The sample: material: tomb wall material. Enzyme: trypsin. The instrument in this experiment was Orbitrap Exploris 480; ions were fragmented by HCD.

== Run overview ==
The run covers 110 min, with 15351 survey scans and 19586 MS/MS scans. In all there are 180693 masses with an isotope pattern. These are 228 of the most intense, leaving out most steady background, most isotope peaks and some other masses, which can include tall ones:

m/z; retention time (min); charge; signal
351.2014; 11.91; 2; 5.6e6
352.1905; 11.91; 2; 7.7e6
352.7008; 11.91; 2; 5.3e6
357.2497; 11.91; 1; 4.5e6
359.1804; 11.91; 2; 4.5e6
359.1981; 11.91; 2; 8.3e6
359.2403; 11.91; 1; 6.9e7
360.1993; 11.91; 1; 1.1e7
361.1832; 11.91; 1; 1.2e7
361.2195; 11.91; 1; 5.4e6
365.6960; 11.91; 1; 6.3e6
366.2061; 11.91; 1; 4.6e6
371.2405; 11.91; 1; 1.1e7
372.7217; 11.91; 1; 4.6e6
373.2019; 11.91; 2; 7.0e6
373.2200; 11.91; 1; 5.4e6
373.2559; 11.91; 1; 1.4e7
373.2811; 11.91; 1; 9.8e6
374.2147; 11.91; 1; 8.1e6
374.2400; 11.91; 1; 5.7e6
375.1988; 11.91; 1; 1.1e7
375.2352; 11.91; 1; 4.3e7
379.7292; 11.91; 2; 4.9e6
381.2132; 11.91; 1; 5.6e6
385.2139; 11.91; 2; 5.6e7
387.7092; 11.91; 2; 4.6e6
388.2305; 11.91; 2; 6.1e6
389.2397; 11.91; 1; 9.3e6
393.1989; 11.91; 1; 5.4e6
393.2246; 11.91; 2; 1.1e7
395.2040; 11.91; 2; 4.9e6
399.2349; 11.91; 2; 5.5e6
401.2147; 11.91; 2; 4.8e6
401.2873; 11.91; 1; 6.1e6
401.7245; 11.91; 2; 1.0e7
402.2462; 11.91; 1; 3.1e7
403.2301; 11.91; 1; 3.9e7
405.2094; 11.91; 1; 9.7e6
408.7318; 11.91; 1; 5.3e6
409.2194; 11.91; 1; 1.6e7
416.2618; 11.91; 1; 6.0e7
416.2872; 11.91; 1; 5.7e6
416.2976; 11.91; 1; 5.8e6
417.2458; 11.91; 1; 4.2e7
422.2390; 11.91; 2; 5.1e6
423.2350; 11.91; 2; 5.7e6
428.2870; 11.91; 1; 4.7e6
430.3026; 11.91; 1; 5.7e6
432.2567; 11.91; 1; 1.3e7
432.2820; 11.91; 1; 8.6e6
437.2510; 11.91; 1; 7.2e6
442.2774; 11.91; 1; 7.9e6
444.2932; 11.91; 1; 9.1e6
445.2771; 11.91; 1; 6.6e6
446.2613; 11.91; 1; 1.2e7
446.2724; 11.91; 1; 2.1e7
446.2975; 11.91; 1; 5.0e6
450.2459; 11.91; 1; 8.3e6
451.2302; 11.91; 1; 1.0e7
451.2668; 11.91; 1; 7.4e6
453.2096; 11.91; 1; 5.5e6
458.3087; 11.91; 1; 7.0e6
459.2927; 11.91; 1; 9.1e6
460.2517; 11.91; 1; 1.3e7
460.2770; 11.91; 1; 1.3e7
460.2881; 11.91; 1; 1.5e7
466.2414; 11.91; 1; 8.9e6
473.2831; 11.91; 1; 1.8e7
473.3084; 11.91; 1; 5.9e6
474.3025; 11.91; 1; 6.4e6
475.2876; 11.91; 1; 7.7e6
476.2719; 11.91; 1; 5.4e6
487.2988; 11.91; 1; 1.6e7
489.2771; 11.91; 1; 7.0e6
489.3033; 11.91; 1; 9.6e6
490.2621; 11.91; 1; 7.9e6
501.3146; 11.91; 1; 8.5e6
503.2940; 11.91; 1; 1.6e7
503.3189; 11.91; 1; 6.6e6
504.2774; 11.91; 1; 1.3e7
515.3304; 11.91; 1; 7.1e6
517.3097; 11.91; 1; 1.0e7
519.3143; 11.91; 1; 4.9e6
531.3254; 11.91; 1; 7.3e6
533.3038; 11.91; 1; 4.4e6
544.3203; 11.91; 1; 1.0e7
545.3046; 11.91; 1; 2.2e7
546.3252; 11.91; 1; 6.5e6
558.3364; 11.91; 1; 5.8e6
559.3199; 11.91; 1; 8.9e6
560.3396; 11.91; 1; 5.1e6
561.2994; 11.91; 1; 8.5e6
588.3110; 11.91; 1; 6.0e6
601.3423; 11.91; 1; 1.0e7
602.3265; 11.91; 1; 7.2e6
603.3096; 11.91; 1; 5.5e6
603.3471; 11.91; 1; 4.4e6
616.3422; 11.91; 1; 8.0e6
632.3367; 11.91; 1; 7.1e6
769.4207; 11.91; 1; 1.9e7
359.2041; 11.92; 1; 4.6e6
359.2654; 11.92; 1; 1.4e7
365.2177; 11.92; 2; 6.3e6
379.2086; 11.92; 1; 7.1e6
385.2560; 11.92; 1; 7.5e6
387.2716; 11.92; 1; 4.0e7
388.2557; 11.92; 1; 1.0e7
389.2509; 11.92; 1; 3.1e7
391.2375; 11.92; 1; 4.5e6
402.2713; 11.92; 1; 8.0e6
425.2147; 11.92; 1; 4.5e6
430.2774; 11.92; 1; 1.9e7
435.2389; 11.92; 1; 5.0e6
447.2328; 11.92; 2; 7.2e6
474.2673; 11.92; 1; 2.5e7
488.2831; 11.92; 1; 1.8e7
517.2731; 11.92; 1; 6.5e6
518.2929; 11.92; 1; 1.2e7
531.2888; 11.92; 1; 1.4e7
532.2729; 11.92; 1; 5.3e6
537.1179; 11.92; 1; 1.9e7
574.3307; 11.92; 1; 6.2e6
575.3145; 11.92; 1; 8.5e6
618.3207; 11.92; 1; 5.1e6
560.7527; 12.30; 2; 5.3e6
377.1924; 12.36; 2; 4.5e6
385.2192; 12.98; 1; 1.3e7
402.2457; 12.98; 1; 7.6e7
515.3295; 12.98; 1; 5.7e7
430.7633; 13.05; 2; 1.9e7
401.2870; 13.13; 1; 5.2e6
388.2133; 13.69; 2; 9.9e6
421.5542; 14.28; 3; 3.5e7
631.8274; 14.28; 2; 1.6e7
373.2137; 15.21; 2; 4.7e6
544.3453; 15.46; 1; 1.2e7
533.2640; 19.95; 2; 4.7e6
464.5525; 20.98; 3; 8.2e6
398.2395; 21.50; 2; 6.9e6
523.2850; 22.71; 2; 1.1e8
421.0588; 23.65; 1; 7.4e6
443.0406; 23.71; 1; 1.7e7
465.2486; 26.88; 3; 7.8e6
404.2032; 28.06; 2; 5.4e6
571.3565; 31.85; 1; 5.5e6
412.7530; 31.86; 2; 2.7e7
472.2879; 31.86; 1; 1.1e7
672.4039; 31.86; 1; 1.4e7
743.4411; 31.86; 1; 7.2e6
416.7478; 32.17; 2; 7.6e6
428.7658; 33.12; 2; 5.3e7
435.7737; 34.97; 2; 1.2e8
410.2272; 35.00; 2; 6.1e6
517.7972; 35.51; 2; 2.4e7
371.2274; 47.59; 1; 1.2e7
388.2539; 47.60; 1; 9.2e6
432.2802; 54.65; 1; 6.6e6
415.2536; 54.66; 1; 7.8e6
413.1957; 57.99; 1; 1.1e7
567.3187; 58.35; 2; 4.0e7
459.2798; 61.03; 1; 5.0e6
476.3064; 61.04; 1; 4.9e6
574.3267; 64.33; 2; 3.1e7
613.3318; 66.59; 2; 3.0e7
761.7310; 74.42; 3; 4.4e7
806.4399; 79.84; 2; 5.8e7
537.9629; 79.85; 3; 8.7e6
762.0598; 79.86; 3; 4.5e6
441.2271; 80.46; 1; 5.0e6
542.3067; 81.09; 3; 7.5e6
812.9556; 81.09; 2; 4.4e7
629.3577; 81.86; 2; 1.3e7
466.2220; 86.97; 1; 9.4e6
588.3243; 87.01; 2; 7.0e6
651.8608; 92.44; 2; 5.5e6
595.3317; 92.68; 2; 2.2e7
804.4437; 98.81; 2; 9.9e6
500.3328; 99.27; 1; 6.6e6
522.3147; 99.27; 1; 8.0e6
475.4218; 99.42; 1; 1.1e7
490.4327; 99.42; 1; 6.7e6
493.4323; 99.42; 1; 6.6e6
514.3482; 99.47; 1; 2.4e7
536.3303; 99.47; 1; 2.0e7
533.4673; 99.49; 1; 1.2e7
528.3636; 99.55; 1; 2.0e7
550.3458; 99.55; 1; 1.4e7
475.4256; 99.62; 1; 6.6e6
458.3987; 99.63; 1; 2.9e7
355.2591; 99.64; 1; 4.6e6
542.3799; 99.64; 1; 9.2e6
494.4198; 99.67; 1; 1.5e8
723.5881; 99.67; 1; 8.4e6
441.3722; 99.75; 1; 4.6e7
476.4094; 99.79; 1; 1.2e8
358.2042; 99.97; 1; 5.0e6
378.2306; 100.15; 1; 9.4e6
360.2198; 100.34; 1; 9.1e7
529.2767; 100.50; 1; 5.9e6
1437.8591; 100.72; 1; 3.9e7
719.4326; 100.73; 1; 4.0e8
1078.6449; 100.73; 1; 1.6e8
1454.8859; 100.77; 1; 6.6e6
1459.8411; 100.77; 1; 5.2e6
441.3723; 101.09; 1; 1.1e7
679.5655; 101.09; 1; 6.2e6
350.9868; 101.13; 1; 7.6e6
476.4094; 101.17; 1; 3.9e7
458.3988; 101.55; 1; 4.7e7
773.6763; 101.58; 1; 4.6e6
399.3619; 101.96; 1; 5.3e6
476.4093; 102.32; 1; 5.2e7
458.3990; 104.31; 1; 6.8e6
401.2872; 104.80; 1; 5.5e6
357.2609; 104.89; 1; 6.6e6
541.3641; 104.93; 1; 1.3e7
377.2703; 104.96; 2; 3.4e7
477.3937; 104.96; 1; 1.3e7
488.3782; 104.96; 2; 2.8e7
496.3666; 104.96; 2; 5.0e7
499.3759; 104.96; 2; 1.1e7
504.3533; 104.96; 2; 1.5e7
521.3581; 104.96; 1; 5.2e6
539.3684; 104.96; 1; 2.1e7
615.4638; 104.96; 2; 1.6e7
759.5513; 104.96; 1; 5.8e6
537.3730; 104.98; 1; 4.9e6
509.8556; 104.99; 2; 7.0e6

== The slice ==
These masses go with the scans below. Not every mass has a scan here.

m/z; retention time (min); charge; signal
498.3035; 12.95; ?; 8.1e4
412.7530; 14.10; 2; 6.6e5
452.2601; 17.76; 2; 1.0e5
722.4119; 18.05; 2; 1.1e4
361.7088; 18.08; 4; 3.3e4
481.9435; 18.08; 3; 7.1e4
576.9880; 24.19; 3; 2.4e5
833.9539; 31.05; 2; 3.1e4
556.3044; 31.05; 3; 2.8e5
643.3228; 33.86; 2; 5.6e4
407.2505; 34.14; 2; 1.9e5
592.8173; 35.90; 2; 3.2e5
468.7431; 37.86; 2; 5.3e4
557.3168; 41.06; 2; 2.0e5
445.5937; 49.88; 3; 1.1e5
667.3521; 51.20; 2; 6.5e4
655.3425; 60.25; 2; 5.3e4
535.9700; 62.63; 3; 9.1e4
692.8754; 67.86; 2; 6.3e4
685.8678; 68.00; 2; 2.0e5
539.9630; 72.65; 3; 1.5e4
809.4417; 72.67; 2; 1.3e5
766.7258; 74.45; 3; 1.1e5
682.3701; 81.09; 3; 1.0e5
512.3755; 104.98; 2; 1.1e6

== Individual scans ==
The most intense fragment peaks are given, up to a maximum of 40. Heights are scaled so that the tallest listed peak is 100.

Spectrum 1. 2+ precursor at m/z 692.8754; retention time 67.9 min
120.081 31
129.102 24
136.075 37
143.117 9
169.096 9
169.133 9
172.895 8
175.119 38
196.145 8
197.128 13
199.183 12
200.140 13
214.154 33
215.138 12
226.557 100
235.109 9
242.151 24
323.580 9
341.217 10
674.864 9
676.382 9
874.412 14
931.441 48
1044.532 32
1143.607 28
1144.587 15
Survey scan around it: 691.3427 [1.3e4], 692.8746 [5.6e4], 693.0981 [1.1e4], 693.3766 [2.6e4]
Peak assignments: no ion series assigned
Plausible peptides: no confident match

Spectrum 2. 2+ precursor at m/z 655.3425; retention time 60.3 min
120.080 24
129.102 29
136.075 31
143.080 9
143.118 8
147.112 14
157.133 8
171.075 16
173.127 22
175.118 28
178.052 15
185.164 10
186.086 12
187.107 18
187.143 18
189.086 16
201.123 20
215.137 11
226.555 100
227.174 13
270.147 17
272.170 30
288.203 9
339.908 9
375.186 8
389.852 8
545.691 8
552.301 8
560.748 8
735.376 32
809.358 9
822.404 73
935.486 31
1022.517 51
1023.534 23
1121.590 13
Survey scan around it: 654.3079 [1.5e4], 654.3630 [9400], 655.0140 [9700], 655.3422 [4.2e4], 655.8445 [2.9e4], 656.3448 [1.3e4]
Peak assignments: immonium F 120.08 | b2-H2O 171.08 | y1 175.12 | b2 189.09 | b3-H2O 270.15 | y2 288.20 | b4 375.19 | y11-H2O 2+ 552.30 | y7 735.38 | y9 935.49 | y10 1022.52 | y11 1121.59
Plausible peptides:
#1 STVSSLGADGFIR [95%]

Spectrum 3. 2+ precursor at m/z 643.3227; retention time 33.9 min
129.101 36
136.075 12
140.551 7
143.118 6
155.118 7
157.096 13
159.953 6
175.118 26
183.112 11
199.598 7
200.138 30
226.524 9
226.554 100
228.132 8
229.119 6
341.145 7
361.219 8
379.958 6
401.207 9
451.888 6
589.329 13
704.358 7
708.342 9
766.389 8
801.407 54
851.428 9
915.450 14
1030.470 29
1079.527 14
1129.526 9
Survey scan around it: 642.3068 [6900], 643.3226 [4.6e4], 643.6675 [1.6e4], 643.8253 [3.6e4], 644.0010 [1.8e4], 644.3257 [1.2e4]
Peak assignments: a2 129.10 | b2 157.10 | y1 175.12 | EV internal 229.12 | y3 361.22 | y7 2+ 401.21 | y5 589.33 | y6 704.36 | y7 801.41 | y8 915.45 | y9 1030.47 | y10 1129.53
Plausible peptides:
#1 GVVDNPDEVSVR [99%]

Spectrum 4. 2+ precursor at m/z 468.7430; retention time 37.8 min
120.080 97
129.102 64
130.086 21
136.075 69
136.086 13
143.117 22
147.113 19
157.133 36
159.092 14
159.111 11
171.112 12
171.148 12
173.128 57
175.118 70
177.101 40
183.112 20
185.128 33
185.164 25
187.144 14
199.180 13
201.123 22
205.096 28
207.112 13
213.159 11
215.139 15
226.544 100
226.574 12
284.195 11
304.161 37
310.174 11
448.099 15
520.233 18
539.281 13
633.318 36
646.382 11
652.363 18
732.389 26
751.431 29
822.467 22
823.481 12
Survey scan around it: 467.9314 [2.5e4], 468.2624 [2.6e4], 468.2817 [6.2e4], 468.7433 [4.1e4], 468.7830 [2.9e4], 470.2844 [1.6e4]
Peak assignments: immonium F 120.08 | y1 175.12 | a2 177.10 | b2 205.10 | b3 304.16 | y4 520.23 | b6 633.32 | y6 732.39
Plausible peptides:
#1 GFVITDER [95%]

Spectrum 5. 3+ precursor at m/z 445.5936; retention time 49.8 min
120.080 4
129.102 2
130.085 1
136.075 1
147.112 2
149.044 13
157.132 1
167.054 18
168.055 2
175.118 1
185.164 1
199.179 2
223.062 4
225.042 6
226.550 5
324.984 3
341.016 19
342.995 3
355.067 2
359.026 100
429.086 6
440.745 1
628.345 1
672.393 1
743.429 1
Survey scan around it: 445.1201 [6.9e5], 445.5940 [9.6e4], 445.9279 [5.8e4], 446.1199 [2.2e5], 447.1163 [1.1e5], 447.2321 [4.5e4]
Peak assignments: y1-H2O 129.10 | y1-NH3 130.09 | y1 147.11 | a2 199.18 | y8 2+ 440.75 | y6 672.39 | y7 743.43
Plausible peptides:
#1 LIDLHAPTEVVK [90%]

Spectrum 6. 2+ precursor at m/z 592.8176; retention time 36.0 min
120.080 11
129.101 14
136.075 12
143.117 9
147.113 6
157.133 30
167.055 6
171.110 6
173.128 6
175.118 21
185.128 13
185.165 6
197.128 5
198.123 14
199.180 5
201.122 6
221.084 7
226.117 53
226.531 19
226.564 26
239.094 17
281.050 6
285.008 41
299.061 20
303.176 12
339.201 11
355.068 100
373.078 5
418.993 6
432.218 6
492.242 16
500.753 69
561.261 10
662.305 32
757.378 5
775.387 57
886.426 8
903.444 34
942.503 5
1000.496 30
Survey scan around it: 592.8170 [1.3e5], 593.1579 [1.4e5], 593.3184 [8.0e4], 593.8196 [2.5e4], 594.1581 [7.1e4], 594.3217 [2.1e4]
Peak assignments: no ion series assigned
Plausible peptides: unidentified

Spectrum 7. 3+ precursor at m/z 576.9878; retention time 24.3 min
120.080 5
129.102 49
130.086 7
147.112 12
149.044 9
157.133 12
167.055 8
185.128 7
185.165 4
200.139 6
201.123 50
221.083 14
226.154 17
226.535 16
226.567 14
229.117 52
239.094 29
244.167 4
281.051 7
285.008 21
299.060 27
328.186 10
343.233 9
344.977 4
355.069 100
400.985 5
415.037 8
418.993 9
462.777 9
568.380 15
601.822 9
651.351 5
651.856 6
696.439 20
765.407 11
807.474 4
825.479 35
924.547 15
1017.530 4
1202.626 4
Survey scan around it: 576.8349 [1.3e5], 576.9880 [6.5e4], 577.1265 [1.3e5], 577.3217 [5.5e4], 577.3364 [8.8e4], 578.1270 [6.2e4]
Peak assignments: no ion series assigned
Plausible peptides: none found

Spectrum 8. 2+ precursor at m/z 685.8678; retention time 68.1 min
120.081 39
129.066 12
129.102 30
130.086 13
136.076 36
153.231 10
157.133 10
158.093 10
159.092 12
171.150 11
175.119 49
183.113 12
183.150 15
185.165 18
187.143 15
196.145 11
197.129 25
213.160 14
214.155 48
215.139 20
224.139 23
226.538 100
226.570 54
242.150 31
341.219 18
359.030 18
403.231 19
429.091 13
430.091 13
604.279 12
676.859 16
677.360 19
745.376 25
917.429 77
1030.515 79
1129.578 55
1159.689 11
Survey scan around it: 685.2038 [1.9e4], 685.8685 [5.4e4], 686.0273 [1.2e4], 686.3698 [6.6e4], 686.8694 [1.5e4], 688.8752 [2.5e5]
Peak assignments: y1-NH3 158.09 | y1 175.12 | LV-CO internal 185.17 | LV internal 213.16 | a2 214.16 | b2-H2O 224.14 | b2 242.15 | b3 341.22 | y3 403.23 | parent-H2O 2+ 676.86 | parent-NH3 2+ 677.36 | y6 745.38 | y8 917.43 | y9 1030.52 | y10 1129.58
Plausible peptides:
#1 QLVLGDNLDLDR [99%]

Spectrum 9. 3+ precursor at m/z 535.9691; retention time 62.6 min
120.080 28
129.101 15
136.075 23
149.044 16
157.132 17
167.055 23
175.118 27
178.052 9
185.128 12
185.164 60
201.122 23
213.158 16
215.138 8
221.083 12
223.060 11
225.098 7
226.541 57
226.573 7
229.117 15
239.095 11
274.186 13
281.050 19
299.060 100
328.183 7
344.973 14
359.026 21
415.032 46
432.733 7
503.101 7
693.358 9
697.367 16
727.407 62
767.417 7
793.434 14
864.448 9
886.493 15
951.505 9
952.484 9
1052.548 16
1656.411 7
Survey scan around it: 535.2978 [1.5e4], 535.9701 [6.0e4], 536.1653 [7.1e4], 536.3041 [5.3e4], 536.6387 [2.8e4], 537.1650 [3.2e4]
Peak assignments: y1 175.12 | a2 185.16 | b2 213.16 | y2 274.19 | b3 328.18 | y8 2+ 432.73 | y13 2+ 697.37 | y7 727.41 | y8 864.45 | y9 951.51 | y10 1052.55
Plausible peptides:
#1 VIDLLTSHPGLGEVR [99%]

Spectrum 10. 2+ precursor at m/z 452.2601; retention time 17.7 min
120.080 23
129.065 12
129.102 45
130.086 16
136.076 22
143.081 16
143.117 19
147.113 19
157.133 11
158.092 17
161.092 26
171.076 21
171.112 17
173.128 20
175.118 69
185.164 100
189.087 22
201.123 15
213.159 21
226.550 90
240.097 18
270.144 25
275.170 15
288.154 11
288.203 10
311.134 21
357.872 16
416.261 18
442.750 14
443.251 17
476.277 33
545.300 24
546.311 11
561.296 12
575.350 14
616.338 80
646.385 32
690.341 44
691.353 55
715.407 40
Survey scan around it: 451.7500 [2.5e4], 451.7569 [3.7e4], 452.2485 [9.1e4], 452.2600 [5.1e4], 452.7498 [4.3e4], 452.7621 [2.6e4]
Peak assignments: y1-NH3 158.09 | y1 175.12 | b2-NH3 240.10 | VTS-H2O internal 270.14 | VTS internal 288.15 | y2 288.20 | b3-NH3 311.13 | parent-H2O 2+ 442.75 | parent-H2O 2+ isotope 443.25 | y4 476.28 | y5 575.35 | y6 646.39
Plausible peptides:
#1 QQAVTSLR isolated at M+1 [99%]

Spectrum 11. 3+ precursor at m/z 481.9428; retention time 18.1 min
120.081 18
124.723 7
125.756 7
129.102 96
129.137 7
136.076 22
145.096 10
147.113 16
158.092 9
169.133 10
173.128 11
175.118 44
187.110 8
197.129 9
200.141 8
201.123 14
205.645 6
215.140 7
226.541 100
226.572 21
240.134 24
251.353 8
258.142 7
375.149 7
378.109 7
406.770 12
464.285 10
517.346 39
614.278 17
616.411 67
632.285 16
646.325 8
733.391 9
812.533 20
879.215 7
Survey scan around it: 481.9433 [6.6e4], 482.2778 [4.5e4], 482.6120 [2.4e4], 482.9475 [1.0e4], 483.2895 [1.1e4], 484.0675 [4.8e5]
Peak assignments: y1-NH3 158.09 | y1 175.12 | y3-NH3 2+ 200.14 | b2-H2O 240.13 | b2 258.14 | TGTD internal 375.15 | y7 2+ 406.77 | y8 2+ 464.29 | y4 517.35 | b6-H2O 614.28 | y5 616.41 | b6 632.29 | y7 812.53
Plausible peptides:
#1 EKTGTDPVVTLKR [99%]

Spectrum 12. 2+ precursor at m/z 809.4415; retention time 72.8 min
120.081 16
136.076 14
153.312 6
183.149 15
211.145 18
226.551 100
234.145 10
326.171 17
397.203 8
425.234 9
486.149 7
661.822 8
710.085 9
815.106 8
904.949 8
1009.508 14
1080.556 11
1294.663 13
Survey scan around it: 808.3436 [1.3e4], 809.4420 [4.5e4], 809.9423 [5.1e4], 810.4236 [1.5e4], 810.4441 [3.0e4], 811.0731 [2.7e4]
Peak assignments: immonium Y 136.08 | a2 183.15 | b2 211.15 | y2 234.15 | PID internal 326.17 | y3 397.20 | b10 1009.51 | y10 1080.56 | y12 1294.66
Plausible peptides:
#1 IPIDVAEGDVVIYSK [90%]

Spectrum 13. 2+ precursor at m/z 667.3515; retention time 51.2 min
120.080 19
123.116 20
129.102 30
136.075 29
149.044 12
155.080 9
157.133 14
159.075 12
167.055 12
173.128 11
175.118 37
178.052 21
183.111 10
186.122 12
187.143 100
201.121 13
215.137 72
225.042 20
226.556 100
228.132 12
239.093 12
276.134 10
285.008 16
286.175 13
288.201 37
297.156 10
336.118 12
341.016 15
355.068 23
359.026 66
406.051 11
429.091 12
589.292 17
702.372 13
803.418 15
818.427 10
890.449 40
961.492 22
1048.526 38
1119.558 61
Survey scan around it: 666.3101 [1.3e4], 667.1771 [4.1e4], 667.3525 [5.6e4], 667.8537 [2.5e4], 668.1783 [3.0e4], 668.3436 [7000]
Peak assignments: AS internal 159.08 | y1 175.12 | a2 187.14 | b2 215.14 | b3 286.18 | y2 288.20 | y5 589.29 | y6 702.37 | y7 803.42 | y8 890.45 | y9 961.49 | y10 1048.53 | y11 1119.56
Plausible peptides:
#1 TLASASTIEGDLR [99%]

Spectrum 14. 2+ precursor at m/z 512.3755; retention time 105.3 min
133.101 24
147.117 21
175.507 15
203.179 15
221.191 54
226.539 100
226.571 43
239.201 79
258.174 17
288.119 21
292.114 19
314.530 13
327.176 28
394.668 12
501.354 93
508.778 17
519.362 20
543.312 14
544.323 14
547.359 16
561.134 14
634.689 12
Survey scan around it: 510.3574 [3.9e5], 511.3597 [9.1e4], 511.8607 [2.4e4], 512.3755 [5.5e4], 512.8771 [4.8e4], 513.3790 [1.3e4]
Peak assignments: no ion series assigned
Plausible peptides: not identified

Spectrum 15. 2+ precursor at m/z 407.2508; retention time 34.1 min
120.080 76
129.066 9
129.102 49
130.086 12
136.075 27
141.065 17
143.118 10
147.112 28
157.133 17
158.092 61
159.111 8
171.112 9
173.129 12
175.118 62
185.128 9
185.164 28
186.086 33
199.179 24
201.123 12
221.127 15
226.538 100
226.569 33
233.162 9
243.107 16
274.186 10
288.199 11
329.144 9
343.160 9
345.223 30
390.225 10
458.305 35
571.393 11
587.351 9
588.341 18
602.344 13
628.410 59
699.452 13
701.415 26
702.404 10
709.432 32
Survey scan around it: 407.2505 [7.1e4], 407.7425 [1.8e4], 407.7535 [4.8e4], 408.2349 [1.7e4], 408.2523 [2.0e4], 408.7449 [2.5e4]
Peak assignments: a2 158.09 | y1 175.12 | b2 186.09 | b3 243.11 | y2 274.19 | y3 345.22 | y4 458.31 | y5 571.39 | y6 628.41 | y7 699.45
Plausible peptides:
#1 NAGLLAVR [98%]

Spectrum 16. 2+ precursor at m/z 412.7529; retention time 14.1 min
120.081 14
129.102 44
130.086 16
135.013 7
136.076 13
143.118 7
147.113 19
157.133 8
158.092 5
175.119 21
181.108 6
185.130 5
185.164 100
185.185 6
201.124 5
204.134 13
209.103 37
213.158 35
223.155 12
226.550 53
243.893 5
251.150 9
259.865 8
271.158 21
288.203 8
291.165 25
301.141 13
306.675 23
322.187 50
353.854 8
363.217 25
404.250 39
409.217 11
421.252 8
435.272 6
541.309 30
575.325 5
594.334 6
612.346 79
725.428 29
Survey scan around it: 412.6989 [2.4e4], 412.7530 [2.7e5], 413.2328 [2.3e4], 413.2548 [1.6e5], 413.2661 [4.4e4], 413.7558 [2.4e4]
Peak assignments: y1-H2O 129.10 | y1-NH3 130.09 | y1 147.11 | LA-CO internal 157.13 | AH-CO internal 181.11 | LA internal 185.13 | a2 185.16 | IS internal 201.12 | y2 204.13 | AH internal 209.10 | b2 213.16 | HI-CO internal 223.16 | HI internal 251.15 | y5 2+ 271.16 | y3 291.17 | y6 2+ 306.68 | LAH internal 322.19 | y7 2+ 363.22 | y4 404.25 | AHIS internal 409.22 | b4 421.25 | LAHI internal 435.27 | y5 541.31 | y6-H2O 594.33 | y6 612.35 | y7 725.43
Plausible peptides:
#1 VLAHISGK [50%]
#2 VLAHLSGK [50%]

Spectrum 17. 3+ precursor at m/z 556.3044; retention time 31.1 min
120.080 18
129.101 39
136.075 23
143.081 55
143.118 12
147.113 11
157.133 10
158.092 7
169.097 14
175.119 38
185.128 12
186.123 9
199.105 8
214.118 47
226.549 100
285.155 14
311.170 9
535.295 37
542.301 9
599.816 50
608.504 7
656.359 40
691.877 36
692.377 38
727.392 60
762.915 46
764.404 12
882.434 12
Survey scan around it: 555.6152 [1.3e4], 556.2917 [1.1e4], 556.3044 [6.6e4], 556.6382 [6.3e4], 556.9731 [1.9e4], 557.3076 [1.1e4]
Peak assignments: b2 143.08 | AL-CO internal 157.13 | y1-NH3 158.09 | y1 175.12 | AL internal 185.13 | a3 186.12 | b3 214.12 | b4 285.16 | y11 2+ 535.30 | y6 542.30 | y12 2+ 599.82 | y14 2+ 691.88 | y14 2+ isotope 692.38 | y15 2+ 727.39 | y16 2+ 762.92
Plausible peptides:
#1 AAAAALEGISRNPGAAAR [90%]

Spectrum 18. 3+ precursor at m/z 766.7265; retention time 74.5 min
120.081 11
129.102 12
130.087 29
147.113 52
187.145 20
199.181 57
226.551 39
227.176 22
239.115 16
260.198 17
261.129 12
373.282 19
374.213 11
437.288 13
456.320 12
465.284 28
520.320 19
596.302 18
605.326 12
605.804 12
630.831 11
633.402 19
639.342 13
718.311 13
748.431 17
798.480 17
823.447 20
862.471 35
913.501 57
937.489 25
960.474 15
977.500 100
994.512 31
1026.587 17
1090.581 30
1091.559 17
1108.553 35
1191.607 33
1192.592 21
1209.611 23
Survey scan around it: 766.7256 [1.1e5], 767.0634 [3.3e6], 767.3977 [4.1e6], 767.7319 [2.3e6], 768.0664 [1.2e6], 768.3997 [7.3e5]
Peak assignments: y1-H2O 129.10 | y1-NH3 130.09 | y1 147.11 | y2 260.20 | y7 748.43 | y8 862.47 | y9-NH3 960.47 | y9 977.50 | y10 1090.58
Plausible peptides:
#1 N(+0.98)GILASPQSAPGNLDNSKSGEIK [80%]

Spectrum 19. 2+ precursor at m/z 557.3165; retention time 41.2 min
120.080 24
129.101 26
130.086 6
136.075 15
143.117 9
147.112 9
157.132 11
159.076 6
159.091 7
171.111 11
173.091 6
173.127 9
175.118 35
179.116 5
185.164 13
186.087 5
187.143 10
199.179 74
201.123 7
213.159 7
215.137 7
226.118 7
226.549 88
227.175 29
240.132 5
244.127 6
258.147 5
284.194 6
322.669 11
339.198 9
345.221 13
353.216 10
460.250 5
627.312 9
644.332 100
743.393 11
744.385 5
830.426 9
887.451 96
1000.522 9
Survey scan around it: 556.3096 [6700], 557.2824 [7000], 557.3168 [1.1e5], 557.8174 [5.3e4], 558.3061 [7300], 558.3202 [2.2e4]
Peak assignments: LG-CO internal 143.12 | LG internal 171.11 | y1 175.12 | a2 199.18 | GSV-H2O internal 226.12 | b2 227.18 | GSV internal 244.13 | b3 284.19 | y6 2+ 322.67 | y3 345.22 | b4-H2O 353.22 | y4 460.25 | y6-NH3 627.31 | y6 644.33 | y7 743.39 | y8 830.43 | y9 887.45 | y10 1000.52
Plausible peptides:
#1 LLGSVPSDVAR [99%]

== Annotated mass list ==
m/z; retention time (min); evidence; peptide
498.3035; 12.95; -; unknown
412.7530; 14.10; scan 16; VLAHISGK (I or L uncertain)
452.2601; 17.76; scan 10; QQAVTSLR isolated at M+1
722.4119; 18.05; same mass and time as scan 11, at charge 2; EKTGTDPVVTLKR
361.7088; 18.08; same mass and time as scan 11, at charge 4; EKTGTDPVVTLKR
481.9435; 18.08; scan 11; EKTGTDPVVTLKR
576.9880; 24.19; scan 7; unknown
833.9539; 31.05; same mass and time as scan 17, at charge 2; AAAAALEGISRNPGAAAR
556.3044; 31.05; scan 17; AAAAALEGISRNPGAAAR
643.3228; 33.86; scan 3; GVVDNPDEVSVR
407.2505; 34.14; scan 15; NAGLLAVR
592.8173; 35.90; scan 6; unknown
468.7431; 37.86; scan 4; GFVITDER
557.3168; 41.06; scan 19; LLGSVPSDVAR
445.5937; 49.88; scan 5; LIDLHAPTEVVK
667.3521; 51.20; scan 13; TLASASTIEGDLR
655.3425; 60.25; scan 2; STVSSLGADGFIR
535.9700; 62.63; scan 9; VIDLLTSHPGLGEVR
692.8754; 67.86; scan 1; unknown
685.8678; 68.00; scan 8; QLVLGDNLDLDR
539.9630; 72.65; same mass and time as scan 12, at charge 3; IPIDVAEGDVVIYSK
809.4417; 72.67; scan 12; IPIDVAEGDVVIYSK
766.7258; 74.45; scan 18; N(+0.98)GILASPQSAPGNLDNSKSGEIK (uncertain)
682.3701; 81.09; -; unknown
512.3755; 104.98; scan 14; unknown